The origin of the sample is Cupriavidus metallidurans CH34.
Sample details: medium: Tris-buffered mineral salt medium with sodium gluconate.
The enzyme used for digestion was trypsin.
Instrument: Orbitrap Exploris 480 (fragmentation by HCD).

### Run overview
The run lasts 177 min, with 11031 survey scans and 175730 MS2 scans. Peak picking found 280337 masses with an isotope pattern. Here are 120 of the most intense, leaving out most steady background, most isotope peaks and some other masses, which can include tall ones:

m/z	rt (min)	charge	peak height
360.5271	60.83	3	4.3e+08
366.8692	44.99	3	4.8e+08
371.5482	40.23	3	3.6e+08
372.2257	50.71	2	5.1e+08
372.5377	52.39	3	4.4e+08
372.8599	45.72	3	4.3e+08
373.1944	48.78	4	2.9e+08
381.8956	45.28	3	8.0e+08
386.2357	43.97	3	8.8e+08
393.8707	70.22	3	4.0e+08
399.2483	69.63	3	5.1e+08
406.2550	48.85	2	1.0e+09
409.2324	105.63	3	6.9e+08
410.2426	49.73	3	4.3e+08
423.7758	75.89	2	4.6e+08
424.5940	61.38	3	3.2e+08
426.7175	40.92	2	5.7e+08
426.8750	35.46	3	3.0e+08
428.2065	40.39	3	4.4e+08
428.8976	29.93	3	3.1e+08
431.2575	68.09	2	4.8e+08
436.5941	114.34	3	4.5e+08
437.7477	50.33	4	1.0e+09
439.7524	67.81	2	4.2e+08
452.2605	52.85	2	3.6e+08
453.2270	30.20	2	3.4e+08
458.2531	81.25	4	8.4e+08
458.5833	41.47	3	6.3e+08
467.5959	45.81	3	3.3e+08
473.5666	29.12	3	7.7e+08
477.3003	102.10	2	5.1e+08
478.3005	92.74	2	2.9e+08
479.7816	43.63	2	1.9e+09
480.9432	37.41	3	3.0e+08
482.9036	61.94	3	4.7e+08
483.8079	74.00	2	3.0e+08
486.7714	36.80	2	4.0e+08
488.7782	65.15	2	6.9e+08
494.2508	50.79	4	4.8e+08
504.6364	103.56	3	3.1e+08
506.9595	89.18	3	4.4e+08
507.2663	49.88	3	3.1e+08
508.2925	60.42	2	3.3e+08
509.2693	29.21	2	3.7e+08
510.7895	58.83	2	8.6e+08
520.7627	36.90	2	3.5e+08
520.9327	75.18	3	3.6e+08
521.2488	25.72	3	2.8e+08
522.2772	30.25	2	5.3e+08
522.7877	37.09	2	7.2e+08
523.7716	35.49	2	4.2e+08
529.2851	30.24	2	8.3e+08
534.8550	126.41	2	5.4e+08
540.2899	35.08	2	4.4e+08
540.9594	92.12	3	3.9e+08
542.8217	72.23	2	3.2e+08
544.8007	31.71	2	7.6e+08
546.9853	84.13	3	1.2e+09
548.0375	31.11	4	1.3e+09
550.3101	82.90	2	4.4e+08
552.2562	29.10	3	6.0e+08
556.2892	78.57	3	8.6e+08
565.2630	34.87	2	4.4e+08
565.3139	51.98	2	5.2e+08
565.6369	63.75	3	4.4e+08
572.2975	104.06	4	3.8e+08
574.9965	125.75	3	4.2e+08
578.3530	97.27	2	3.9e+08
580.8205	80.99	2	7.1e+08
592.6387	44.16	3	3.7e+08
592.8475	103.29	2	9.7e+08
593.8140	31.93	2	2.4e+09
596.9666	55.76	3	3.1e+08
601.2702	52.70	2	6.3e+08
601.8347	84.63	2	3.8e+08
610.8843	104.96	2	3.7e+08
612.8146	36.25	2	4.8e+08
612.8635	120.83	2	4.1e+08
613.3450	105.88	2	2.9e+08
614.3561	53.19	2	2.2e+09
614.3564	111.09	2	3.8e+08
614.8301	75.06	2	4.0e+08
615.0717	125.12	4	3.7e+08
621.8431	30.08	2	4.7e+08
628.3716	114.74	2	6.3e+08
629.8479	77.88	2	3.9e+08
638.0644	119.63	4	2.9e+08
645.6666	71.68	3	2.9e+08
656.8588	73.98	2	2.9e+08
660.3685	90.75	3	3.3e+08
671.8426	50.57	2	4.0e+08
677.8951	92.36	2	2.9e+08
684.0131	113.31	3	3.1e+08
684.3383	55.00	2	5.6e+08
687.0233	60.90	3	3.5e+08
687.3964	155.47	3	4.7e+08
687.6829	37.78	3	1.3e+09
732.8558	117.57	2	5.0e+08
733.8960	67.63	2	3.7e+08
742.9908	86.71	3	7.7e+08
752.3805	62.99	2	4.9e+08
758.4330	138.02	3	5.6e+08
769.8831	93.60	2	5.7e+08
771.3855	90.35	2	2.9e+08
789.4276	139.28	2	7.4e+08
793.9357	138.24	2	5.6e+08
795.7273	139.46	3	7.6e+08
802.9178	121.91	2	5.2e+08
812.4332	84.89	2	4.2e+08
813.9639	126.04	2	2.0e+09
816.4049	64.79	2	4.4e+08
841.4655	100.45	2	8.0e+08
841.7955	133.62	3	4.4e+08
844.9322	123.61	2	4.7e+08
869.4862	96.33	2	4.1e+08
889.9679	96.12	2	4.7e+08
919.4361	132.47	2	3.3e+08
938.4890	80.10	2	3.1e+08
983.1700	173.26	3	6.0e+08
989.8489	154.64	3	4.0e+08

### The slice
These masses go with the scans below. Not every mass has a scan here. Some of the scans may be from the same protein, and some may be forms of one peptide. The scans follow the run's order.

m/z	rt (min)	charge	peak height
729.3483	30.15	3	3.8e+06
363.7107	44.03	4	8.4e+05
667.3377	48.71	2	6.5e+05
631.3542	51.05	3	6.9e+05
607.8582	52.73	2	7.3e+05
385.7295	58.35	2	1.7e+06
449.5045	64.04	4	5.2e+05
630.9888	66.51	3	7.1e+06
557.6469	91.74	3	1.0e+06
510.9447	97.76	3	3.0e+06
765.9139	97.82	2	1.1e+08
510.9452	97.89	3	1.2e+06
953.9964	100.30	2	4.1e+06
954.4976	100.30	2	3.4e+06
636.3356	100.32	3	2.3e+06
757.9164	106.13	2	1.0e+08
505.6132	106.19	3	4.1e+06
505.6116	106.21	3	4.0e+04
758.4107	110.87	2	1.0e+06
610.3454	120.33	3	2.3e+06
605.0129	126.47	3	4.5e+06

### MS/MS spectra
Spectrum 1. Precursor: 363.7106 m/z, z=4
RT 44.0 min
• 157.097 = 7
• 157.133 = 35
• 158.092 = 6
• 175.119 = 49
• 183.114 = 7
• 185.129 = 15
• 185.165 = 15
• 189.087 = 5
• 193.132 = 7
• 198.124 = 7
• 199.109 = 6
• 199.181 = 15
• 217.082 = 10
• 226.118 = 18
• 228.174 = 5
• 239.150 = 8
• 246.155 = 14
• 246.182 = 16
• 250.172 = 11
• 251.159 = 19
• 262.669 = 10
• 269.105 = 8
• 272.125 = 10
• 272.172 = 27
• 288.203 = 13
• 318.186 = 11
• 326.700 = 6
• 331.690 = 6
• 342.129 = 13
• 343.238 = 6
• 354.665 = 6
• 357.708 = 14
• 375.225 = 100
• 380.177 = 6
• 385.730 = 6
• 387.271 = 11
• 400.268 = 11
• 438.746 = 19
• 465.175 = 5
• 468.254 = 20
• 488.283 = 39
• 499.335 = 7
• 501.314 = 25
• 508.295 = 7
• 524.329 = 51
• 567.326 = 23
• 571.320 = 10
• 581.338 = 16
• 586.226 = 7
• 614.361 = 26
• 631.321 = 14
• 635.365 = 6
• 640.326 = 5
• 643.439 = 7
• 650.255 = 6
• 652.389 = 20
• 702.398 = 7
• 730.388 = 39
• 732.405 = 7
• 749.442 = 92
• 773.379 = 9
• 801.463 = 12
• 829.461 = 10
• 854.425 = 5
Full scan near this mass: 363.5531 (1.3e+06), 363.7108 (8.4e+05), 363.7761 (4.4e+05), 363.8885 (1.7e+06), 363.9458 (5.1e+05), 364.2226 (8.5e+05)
Assignment: VKPEDLGVDVKPR
Probability correct: 0.99
Fragment annotation:
175.119	y(1)
272.172	y(2)
400.268	y(3)
499.335	y(4)
250.172	y(4)(2+)
614.361	y(5)
385.730	y(7)(2+)
228.174	b(2)
158.092	y(1)-17

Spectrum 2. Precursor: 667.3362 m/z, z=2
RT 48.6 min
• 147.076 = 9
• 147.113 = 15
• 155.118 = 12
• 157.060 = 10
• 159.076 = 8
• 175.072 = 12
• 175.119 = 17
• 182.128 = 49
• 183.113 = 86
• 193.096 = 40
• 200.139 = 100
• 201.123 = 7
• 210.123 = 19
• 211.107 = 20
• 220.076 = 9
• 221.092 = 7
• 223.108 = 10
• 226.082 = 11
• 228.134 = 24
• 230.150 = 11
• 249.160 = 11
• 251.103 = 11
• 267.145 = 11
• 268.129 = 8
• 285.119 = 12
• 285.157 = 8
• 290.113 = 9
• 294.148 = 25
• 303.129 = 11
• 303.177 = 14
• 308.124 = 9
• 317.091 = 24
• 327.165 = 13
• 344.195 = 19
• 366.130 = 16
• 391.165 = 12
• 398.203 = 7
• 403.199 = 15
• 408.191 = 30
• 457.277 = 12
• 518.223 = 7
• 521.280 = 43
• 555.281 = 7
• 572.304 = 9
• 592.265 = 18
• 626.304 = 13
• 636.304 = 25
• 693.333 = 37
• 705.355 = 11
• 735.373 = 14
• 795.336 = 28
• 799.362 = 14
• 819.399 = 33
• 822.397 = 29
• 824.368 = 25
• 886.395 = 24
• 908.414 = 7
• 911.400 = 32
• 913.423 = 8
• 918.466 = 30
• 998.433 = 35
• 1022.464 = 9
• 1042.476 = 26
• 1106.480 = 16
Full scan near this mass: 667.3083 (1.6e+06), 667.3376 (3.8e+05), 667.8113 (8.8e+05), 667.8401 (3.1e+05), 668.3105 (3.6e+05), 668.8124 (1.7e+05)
Assignment: TGGSIVNISSDAGR
Probability correct: 0.90
Fragment annotation:
175.119	y(1)
303.177	y(3)
592.265	y(6)
705.355	y(7)
819.399	y(8)
918.466	y(9)
159.076	b(2)
303.129	b(4)
285.119	b(4)-18
398.203	b(5)-18
Likely co-fragmented peptide: QVGYSYDINM(ox)K/2 at m/z 667.31, with y(1) 147.113, b(2) 228.134, b(3) 285.157, y(2) 294.148, y(3) 408.191, y(5) 636.304, y(6) 799.362, y(7) 886.395, y(9) 1106.480

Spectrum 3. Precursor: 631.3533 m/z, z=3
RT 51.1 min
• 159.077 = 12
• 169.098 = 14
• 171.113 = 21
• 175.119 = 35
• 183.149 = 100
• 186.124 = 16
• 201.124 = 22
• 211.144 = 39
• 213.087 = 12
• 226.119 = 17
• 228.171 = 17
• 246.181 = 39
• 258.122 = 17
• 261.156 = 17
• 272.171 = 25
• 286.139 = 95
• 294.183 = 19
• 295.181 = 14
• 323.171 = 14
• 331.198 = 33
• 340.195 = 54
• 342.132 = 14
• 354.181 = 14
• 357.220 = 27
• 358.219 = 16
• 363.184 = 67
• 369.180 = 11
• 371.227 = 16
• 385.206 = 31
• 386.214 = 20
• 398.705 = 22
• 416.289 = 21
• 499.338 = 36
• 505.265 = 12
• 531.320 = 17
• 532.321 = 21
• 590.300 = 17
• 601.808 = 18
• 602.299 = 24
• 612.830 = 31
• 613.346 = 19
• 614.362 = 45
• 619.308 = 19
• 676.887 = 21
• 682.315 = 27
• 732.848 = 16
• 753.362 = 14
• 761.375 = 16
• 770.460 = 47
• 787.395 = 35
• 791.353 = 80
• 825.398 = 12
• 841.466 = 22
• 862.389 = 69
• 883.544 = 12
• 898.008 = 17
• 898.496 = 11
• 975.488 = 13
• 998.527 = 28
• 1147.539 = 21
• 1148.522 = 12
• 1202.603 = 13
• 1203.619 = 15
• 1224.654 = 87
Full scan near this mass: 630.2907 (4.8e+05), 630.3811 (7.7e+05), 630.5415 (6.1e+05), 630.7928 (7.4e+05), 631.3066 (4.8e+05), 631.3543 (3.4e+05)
Against scan 1, this peptide measures about 440.22 Da heavier. Shared peaks include that scan's y(1), y(2), y(4) and y(5).
Assignment: PLETVKPEDLGVDVKPR
Probability correct: 0.99
Fragment annotation:
175.119	y(1)
272.171	y(2)
499.338	y(4)
614.362	y(5)
357.220	y(6)(2+)
770.460	y(7)
883.544	y(8)
1224.654	y(11)
612.830	y(11)(2+)
676.887	y(12)(2+)
841.466	y(15)(2+)
898.008	y(16)(2+)
211.144	b(2)
505.265	b(9)(2+)
183.149	a(2)
286.139	int. DLG
342.132	int. PED

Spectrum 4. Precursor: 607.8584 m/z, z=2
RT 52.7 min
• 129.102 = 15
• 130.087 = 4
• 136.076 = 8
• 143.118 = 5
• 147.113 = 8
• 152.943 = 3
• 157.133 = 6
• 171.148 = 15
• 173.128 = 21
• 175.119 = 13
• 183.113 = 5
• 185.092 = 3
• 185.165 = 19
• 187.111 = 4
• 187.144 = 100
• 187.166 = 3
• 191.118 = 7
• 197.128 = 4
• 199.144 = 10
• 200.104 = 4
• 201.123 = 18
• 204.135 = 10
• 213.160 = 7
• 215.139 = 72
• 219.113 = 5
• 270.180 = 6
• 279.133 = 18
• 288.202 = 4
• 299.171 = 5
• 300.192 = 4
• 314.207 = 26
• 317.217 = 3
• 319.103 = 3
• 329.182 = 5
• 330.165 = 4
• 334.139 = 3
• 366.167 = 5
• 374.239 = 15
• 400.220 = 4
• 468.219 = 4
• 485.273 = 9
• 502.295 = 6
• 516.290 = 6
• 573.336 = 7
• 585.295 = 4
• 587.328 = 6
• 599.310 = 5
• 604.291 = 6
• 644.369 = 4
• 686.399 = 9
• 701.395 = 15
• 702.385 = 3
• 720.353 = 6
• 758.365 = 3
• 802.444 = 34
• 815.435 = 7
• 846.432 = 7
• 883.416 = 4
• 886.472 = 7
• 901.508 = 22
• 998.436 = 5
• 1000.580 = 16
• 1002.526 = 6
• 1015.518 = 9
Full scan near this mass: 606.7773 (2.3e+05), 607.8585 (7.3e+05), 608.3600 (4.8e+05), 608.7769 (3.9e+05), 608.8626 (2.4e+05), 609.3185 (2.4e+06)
Assignment: TIVVTGAAQGIGK
Probability correct: 0.99
Fragment annotation:
147.113	y(1)
204.135	y(2)
317.217	y(3)
374.239	y(4)
502.295	y(5)
573.336	y(6)
644.369	y(7)
701.395	y(8)
802.444	y(9)
901.508	y(10)
1000.580	y(11)
215.139	b(2)
314.207	b(3)
129.102	y(1)-18
130.087	y(1)-17
187.111	y(2)-17
300.192	y(3)-17
485.273	y(5)-17
197.128	b(2)-18
187.144	a(2)
171.148	int. VV-28
173.128	int. VT-28
183.113	int. VT-18
185.165	int. IV-28
199.144	int. VV
200.104	int. AQ
201.123	int. VT
213.160	int. IV
299.171	int. QGI
329.182	int. VTGA
Likely co-fragmented peptide: AFDYISESER/2 at m/z 608.78, with y(1) 175.119, b(2) 219.113, b(3) 334.139, y(6) 720.353, y(7) 883.416, y(8) 998.436

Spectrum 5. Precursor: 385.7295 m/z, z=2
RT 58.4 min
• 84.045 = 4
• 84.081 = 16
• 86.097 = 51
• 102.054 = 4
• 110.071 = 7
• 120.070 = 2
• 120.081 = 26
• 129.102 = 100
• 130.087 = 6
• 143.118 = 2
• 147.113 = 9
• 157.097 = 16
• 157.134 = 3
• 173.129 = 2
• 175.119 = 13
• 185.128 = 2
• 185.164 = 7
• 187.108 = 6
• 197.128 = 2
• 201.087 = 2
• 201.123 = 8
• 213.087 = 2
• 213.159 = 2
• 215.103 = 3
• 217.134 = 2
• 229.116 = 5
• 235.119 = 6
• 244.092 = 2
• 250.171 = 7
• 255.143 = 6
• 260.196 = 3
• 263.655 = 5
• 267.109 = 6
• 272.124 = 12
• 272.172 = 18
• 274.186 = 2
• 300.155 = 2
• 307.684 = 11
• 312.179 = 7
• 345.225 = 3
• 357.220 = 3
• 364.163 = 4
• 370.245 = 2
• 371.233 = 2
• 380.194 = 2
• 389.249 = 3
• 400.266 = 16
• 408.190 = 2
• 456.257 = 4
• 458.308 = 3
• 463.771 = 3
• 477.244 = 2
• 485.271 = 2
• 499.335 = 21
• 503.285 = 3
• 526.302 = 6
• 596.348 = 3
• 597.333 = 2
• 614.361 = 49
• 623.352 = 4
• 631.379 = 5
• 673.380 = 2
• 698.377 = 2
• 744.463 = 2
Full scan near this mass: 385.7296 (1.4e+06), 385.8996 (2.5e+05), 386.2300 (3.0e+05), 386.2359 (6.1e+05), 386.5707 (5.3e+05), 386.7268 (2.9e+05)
Relative to scan 1, this peptide measures about 681.37 Da lighter. Shared peaks include scan 1's y(1), y(2), y(3), y(4), y(4)(2+) and y(5).
Assignment: GVDVKPR
Probability correct: 0.99
Fragment annotation:
175.119	y(1)
272.172	y(2)
400.266	y(3)
499.335	y(4)
250.171	y(4)(2+)
614.361	y(5)
307.684	y(5)(2+)
357.220	y(6)(2+)
157.097	b(2)
272.124	b(3)
255.143	y(2)-17
597.333	y(5)-17
129.102	a(2)
187.108	int. VD-28
215.103	int. VD
84.081	imm. K-17

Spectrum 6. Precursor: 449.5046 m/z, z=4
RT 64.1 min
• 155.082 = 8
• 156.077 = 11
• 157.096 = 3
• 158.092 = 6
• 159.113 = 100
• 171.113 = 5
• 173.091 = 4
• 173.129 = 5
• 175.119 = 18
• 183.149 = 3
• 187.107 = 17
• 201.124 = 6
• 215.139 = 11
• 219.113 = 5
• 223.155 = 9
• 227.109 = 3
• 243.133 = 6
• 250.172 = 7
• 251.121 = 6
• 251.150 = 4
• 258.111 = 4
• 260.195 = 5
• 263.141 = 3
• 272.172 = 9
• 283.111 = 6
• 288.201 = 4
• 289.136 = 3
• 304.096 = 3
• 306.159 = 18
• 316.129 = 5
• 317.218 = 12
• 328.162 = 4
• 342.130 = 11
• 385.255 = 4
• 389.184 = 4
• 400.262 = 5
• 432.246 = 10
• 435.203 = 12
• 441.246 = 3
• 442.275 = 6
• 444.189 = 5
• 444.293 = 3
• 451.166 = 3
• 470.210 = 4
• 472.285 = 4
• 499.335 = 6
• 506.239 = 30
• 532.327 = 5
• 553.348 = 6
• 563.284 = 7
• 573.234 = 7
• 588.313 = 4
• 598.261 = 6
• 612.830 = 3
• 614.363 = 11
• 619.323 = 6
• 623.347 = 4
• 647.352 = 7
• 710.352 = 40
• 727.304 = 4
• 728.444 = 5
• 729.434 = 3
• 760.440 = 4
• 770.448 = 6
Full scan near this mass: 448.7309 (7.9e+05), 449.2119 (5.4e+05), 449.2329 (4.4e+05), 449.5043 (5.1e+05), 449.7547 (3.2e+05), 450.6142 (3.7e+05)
Relative to scan 3, the neutral mass is about 97.05 Da lighter. The peaks in common include that scan's y(1), y(2), y(4), y(5), y(7) and y(11)(2+).
Assignment: LETVKPEDLGVDVKPR
Probability correct: 0.99
Fragment annotation:
175.119	y(1)
272.172	y(2)
400.262	y(3)
499.335	y(4)
250.172	y(4)(2+)
614.363	y(5)
770.448	y(7)
442.275	y(8)(2+)
612.830	y(11)(2+)
243.133	b(2)
158.092	y(1)-17
215.139	a(2)

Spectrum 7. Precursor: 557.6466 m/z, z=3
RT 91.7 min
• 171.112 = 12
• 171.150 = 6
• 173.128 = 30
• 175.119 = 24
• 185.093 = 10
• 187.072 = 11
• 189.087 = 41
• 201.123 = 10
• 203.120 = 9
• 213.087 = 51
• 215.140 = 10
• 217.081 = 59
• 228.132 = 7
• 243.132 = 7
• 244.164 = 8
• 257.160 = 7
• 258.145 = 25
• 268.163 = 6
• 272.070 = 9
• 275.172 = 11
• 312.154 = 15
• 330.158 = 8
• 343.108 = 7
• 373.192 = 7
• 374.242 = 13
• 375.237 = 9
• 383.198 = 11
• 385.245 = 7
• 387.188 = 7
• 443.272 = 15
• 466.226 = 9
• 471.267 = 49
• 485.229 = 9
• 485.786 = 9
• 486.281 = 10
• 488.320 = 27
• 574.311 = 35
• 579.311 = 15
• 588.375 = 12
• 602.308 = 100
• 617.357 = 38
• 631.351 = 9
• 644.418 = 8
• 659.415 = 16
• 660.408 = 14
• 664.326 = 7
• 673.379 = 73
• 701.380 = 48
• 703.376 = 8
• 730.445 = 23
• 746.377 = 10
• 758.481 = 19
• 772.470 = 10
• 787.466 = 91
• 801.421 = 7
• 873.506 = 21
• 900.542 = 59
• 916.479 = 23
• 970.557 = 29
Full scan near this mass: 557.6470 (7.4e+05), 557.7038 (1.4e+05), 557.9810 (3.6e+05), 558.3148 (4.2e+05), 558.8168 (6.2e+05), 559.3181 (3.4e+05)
Assignment: RSAGVMVPDVATLVQK
Probability correct: 0.99
Fragment annotation:
275.172	y(2)
374.242	y(3)
244.164	y(4)(2+)
588.375	y(5)
659.415	y(6)
758.481	y(7)
873.506	y(8)
970.557	y(9)
485.786	y(9)(2+)
471.267	b(5)
602.308	b(6)
701.380	b(7)
257.160	y(2)-18
258.145	y(2)-17
443.272	a(5)
574.311	a(6)
673.379	a(7)
312.154	int. VPD
385.245	int. VATL
387.188	int. DVAT

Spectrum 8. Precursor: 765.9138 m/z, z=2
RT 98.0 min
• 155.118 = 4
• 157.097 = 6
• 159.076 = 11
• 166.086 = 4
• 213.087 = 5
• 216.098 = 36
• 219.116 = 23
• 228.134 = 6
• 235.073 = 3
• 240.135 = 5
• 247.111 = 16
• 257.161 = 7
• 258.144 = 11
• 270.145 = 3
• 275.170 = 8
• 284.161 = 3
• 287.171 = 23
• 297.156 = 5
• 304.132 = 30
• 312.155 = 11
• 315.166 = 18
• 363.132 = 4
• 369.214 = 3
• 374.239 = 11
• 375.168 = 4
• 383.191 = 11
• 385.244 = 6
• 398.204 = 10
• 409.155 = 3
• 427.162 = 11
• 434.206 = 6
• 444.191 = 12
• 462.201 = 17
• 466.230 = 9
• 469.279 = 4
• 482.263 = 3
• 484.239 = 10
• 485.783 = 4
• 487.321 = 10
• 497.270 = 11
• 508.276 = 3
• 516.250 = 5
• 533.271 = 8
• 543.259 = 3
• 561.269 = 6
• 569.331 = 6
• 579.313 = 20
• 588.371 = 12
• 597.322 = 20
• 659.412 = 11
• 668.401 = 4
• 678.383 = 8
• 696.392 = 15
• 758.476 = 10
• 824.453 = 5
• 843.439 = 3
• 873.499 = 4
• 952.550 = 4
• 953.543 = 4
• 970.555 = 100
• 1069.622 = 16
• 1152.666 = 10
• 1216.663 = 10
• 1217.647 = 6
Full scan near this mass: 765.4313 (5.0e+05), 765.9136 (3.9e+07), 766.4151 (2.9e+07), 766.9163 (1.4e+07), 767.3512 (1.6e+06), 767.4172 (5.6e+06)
Relative to scan 7, the neutral mass is about 140.10 Da lighter. The peaks in common include that scan's y(2), y(3), y(5), y(6), y(7), y(8), y(9) and y(9)(2+). Shifted by that mass: that scan's b(6) to 462.201 (b(5) here), b(7) to 561.269 (b(6) here).
Assignment: SAGVM(ox)VPDVATLVQK
Probability correct: 0.99
Fragment annotation:
275.170	y(2)
374.239	y(3)
487.321	y(4)
588.371	y(5)
659.412	y(6)
758.476	y(7)
873.499	y(8)
970.555	y(9)
485.783	y(9)(2+)
1069.622	y(10)
1216.663	y(11)
159.076	b(2)
216.098	b(3)
315.166	b(4)
462.201	b(5)
561.269	b(6)
257.161	y(2)-18
258.144	y(2)-17
952.550	y(9)-18
1152.666	y(11)-64
297.156	b(4)-18
398.204	b(5)-64
444.191	b(5)-18
497.270	b(6)-64
543.259	b(6)-18
287.171	a(4)
434.206	a(5)
533.271	a(6)
157.097	int. GV
213.087	int. PD
219.116	int. VM(ox)-28
228.134	int. VQ
247.111	int. VM(ox)
304.132	int. GVM(ox)
312.155	int. VPD
375.168	int. AGVM(ox)
383.191	int. PDVA
385.244	int. VATL
484.239	int. PDVAT
597.322	int. PDVATL

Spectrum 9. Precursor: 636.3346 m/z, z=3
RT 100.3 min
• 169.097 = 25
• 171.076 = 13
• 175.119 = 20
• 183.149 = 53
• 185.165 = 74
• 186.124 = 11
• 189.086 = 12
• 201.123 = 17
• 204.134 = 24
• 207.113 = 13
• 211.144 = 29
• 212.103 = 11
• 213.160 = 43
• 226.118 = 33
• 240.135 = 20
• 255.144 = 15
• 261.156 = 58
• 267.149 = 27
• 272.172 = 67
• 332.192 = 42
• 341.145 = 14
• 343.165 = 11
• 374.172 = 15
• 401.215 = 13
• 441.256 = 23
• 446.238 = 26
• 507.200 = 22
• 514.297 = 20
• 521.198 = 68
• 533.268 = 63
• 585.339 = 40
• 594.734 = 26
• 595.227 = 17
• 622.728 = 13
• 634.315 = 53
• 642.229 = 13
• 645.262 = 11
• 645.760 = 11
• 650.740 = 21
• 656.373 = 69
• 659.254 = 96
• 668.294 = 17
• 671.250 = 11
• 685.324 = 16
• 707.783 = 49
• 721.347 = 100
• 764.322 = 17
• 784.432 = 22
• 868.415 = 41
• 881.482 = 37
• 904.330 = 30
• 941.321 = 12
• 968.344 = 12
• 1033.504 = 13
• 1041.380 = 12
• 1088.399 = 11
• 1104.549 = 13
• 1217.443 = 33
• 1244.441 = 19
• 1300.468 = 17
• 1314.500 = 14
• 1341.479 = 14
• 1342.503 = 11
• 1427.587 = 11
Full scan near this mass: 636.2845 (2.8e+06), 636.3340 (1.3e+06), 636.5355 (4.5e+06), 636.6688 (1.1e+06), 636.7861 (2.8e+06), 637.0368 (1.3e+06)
Assignment: LVLDINEDNPQAALEPR
Probability correct: 0.99
Fragment annotation:
175.119	y(1)
272.172	y(2)
401.215	y(3)
514.297	y(4)
585.339	y(5)
656.373	y(6)
784.432	y(7)
881.482	y(8)
213.160	b(2)
255.144	y(2)-17
185.165	a(2)

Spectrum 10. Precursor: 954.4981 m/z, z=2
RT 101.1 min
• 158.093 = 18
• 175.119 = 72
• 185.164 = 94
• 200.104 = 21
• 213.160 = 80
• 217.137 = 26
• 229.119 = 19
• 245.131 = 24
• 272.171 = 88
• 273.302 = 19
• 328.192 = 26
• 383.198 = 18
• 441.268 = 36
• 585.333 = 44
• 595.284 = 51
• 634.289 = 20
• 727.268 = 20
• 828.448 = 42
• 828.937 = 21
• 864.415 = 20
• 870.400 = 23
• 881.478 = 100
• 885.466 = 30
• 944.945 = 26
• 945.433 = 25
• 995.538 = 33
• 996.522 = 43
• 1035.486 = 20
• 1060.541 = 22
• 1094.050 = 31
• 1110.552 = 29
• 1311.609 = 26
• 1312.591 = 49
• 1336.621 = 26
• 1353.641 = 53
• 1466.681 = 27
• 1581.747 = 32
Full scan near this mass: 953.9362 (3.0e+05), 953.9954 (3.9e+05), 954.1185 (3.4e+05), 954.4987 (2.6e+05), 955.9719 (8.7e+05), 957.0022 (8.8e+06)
Assignment: LVLDINEDNPQAALEPR via the M+1 peak
Probability correct: 0.99
Fragment annotation:
175.119	y(1)
272.171	y(2)
585.333	y(5)
881.478	y(8)
995.538	y(9)
1110.552	y(10)
1353.641	y(12)
1581.747	y(14)
213.160	b(2)
441.268	b(4)
158.093	y(1)-17
383.198	y(3)-18
1336.621	y(12)-17
185.164	a(2)
200.104	int. QA
229.119	int. LD

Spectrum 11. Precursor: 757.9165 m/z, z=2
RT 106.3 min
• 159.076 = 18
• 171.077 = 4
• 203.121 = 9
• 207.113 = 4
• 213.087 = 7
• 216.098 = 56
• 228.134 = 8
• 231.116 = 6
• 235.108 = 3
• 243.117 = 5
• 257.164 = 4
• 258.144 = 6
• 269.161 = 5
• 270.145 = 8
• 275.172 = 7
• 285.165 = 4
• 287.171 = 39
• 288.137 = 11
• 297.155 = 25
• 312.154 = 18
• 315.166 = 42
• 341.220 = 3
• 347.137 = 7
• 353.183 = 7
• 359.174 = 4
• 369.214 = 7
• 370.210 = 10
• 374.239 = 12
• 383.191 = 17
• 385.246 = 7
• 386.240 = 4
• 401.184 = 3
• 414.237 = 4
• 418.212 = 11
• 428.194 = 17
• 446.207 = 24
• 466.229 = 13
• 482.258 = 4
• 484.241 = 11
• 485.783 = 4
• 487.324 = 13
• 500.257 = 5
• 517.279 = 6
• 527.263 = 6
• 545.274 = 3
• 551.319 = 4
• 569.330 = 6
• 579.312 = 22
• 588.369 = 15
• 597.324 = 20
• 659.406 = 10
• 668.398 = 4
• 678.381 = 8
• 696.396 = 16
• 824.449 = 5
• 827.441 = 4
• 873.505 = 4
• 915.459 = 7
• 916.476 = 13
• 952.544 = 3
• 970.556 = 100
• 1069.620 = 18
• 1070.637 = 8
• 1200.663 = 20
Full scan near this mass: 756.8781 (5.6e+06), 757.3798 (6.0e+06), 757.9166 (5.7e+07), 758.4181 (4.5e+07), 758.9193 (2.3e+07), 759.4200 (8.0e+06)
Relative to scan 8, the neutral mass is about 15.99 Da lighter. Shared peaks include that scan's y(3), y(4), y(5), y(6), y(8), y(9), y(9)(2+) and y(10). Shifted by that mass: scan 8's b(5) to 446.207, b(6) to 545.274, y(11) to 1200.663.
Assignment: SAGVMVPDVATLVQK
Probability correct: 0.99
Fragment annotation:
275.172	y(2)
374.239	y(3)
487.324	y(4)
588.369	y(5)
659.406	y(6)
873.505	y(8)
970.556	y(9)
485.783	y(9)(2+)
1069.620	y(10)
1200.663	y(11)
159.076	b(2)
216.098	b(3)
315.166	b(4)
446.207	b(5)
545.274	b(6)
258.144	y(2)-17
952.544	y(9)-18
297.155	b(4)-18
428.194	b(5)-18
527.263	b(6)-18
287.171	a(4)
418.212	a(5)
517.279	a(6)
203.121	int. VM-28
213.087	int. PD
228.134	int. VQ
231.116	int. VM
288.137	int. GVM
312.154	int. VPD
341.220	int. LVQ
359.174	int. AGVM
383.191	int. PDVA
385.246	int. VATL
484.241	int. PDVAT
597.324	int. PDVATL

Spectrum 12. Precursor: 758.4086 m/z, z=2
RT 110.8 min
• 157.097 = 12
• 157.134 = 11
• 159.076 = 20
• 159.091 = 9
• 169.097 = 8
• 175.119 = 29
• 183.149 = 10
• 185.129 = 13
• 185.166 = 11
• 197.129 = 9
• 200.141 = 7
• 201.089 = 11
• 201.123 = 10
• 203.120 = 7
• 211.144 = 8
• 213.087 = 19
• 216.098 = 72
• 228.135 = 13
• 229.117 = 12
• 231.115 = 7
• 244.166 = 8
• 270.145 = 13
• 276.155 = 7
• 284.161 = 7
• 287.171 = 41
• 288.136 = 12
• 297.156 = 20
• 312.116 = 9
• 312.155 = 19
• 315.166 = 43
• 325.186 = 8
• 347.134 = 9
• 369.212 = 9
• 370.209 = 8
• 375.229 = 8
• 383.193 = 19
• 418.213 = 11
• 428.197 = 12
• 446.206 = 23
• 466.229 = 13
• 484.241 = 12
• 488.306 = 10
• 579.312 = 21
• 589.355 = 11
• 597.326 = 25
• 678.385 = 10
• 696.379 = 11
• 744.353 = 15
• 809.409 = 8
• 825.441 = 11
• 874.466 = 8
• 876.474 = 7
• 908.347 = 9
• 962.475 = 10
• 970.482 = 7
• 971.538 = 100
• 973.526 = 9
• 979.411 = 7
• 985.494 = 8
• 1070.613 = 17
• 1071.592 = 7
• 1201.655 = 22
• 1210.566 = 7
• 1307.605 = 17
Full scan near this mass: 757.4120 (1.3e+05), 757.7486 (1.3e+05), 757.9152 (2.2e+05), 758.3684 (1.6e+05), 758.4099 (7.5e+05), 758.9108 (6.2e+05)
Against scan 11, this peptide measures about 0.98 Da heavier. Recurring here: that scan's b(2), b(3), b(4) and b(5). Shifted by that mass: scan 11's y(2) to 276.155, y(4) to 488.306, y(5) to 589.355, y(9) to 971.538, y(10) to 1070.613.
Assignment: SAGVMVPDVATLVQ(deam)K
Probability correct: 0.99
Fragment annotation:
276.155	y(2)
488.306	y(4)
589.355	y(5)
971.538	y(9)
1070.613	y(10)
1201.655	y(11)
159.076	b(2)
216.098	b(3)
315.166	b(4)
446.206	b(5)
297.156	b(4)-18
428.197	b(5)-18
287.171	a(4)
418.213	a(5)
228.135	int. AGV
288.136	int. GVM
312.155	int. VPD
383.193	int. PDVA
484.241	int. PDVAT
597.326	int. PDVATL

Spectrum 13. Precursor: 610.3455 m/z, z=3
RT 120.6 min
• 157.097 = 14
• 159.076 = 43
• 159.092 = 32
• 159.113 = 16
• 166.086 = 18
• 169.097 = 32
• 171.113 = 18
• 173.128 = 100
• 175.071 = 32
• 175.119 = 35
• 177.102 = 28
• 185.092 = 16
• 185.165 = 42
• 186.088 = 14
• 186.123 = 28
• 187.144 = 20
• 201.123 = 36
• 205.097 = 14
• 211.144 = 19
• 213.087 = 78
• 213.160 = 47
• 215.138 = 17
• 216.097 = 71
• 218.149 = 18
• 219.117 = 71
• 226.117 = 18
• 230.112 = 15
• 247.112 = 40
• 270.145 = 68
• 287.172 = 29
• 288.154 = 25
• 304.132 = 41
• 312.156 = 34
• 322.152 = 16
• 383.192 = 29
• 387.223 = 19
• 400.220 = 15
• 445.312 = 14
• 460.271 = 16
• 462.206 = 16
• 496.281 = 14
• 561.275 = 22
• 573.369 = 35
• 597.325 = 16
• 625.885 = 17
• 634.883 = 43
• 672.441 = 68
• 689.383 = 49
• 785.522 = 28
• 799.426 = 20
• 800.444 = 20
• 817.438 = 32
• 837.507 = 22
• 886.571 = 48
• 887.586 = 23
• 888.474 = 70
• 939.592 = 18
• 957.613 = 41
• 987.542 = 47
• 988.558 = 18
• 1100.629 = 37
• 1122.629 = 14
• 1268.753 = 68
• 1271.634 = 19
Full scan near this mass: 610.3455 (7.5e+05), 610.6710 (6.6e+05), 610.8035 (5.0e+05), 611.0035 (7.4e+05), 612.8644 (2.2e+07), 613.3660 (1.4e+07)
Assignment: SAGVM(ox)VPDVATLVQKLK(cam)
Probability correct: 0.45
Lower-ranked matches: SAGVM(ox)VPDVATLVQK(cam)LK (0.25); something unlisted (0.30)
The fragments leave the site open.
Fragment annotation (top candidate):
159.113	y(2)(2+)
445.312	y(3)
573.369	y(4)
672.441	y(5)
785.522	y(6)
886.571	y(7)
957.613	y(8)
1268.753	y(11)
634.883	y(11)(2+)
159.076	b(2)
216.097	b(3)
462.206	b(5)
561.275	b(6)
186.123	y(1)-18
939.592	y(8)-18
625.885	y(11)-18(2+)
304.132	int. GVM(ox)
312.156	int. VPD
383.192	int. PDVA
597.325	int. PDVATL

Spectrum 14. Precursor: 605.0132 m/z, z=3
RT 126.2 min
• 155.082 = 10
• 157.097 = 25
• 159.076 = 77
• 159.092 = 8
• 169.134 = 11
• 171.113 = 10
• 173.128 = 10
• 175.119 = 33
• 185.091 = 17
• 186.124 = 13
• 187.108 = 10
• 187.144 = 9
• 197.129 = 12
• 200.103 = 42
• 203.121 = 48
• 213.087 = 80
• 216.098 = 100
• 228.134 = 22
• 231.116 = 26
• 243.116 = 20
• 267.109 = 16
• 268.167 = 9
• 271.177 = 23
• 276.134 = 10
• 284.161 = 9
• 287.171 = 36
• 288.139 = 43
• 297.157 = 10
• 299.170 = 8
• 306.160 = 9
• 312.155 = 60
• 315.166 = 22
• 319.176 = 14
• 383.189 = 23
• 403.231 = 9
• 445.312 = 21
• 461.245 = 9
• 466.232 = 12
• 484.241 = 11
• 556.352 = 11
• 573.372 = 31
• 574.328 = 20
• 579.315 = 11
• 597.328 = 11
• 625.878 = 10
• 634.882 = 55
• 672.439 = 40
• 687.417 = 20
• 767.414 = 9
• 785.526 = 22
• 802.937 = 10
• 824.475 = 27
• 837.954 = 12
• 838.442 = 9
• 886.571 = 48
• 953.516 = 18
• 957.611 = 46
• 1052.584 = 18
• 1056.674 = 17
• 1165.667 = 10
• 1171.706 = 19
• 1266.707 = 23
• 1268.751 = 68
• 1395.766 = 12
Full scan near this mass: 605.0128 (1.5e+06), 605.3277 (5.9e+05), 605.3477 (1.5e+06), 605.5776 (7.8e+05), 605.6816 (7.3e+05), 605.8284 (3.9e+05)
Compared with scan 11, the neutral mass is about 298.20 Da heavier. Recurring here: that scan's b(2), b(3) and b(4). Moved by the same mass: scan 11's y(2) to 573.372 (y(4) here), y(3) to 672.439 (y(5) here), y(4) to 785.526 (y(6) here), y(5) to 886.571 (y(7) here), y(6) to 957.611 (y(8) here).
Assignment: SAGVMVPDVATLVQKLK(cam)
Probability correct: 0.70
Lower-ranked matches: something unlisted (0.30)
Fragment annotation:
445.312	y(3)
573.372	y(4)
672.439	y(5)
785.526	y(6)
886.571	y(7)
957.611	y(8)
1056.674	y(9)
1171.706	y(10)
1268.751	y(11)
634.882	y(11)(2+)
159.076	b(2)
216.098	b(3)
315.166	b(4)
186.124	y(1)-18
187.108	y(1)-17
625.878	y(11)-18(2+)
297.157	b(4)-18
287.171	a(4)
157.097	int. GV
169.134	int. VP-28
171.113	int. VA
185.091	int. PD-28
197.129	int. VP
203.121	int. VM-28
213.087	int. PD
228.134	int. VQ
231.116	int. VM
288.139	int. GVM
312.155	int. VPD
383.189	int. PDVA
484.241	int. PDVAT
597.328	int. PDVATL

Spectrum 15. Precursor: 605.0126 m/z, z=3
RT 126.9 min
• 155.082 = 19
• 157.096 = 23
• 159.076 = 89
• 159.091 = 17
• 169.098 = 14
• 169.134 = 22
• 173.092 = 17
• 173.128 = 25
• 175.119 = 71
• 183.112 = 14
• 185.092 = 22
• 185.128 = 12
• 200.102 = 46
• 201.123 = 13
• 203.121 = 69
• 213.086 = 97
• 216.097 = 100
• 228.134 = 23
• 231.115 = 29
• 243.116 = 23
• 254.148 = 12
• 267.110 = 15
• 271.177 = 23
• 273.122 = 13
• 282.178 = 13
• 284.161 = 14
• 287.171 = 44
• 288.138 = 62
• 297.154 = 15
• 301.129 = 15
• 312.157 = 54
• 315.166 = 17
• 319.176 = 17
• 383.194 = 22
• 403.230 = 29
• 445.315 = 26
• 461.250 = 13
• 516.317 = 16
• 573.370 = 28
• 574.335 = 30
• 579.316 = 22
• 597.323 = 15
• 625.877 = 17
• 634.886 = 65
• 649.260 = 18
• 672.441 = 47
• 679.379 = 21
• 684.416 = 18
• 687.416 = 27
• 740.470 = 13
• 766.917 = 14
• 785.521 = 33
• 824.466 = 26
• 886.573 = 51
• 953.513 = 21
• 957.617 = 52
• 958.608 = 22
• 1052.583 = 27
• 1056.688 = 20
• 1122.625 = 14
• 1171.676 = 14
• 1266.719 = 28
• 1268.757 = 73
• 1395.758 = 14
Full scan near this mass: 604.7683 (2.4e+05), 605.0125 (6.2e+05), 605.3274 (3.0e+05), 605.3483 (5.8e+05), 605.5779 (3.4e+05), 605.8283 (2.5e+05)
Assignment: SAGVMVPDVATLVQK(cam)LK
Probability correct: 0.45
Lower-ranked matches: SAGVMVPDVATLVQKLK(cam) (0.30); something unlisted (0.25)
The fragments leave the site open.
Fragment annotation (top candidate):
445.315	y(3)
573.370	y(4)
672.441	y(5)
785.521	y(6)
886.573	y(7)
957.617	y(8)
1056.688	y(9)
1268.757	y(11)
634.886	y(11)(2+)
684.416	y(12)(2+)
159.076	b(2)
216.097	b(3)
315.166	b(4)
625.877	y(11)-18(2+)
297.154	b(4)-18
287.171	a(4)
228.134	int. AGV
288.138	int. GVM
312.157	int. VPD
383.194	int. PDVA
597.323	int. PDVATL

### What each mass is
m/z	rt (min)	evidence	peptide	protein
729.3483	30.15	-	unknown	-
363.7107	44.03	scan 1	VKPEDLGVDVKPR	etfB
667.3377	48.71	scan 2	TGGSIVNISSDAGR	3-oxoacyl-(Acyl-carrier-protein) reductase (3-ketoacyl-acyl carrier protein reductase) (Q1LBU3)
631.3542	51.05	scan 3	PLETVKPEDLGVDVKPR	etfB
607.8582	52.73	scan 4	TIVVTGAAQGIGK	3-oxoacyl-(Acyl-carrier-protein) reductase (3-ketoacyl-acyl carrier protein reductase) (Q1LBU3)
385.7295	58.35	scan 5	GVDVKPR	etfB
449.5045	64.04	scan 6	LETVKPEDLGVDVKPR	etfB
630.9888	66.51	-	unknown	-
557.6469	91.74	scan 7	RSAGVMVPDVATLVQK	etfB
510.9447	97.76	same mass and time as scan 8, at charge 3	SAGVM(ox)VPDVATLVQK	etfB
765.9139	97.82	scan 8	SAGVM(ox)VPDVATLVQK	etfB
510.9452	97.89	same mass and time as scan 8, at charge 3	SAGVM(ox)VPDVATLVQK	etfB
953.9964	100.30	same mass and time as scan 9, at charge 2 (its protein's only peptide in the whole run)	LVLDINEDNPQAALEPR	Uncharacterized protein (Q1LD39) (rests on one peptide)
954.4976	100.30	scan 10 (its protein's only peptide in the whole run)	LVLDINEDNPQAALEPR via the M+1 peak	Uncharacterized protein (Q1LD39) (rests on one peptide)
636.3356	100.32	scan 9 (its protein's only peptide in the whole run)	LVLDINEDNPQAALEPR	Uncharacterized protein (Q1LD39) (rests on one peptide)
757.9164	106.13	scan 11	SAGVMVPDVATLVQK	etfB
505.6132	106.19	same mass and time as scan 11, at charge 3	SAGVMVPDVATLVQK	etfB
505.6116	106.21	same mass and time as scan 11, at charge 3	SAGVMVPDVATLVQK	etfB
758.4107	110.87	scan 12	SAGVMVPDVATLVQ(deam)K	etfB
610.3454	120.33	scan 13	SAGVM(ox)VPDVATLVQKLK(cam) (only a guess)	etfB, if the peptide is right
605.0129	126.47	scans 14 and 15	SAGVMVPDVATLVQKLK(cam) (uncertain)	etfB, if the peptide is right

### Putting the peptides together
- Scans 1, 3, 5, 6, 7, 8, 11 and 12: 6 peptides of Electron transfer flavoprotein subunit beta (etfB, Q1LQF3). These scans cover residues 216-232 and 244-259 of its 267 residues. Scans 13, 14 and 15 may belong here too.
- Scans 2 and 4: 2 peptides of 3-oxoacyl-(Acyl-carrier-protein) reductase (3-ketoacyl-acyl carrier protein reductase) (Rmet_5524, Q1LBU3). These scans cover residues 11-23 and 140-153 of its 257 residues.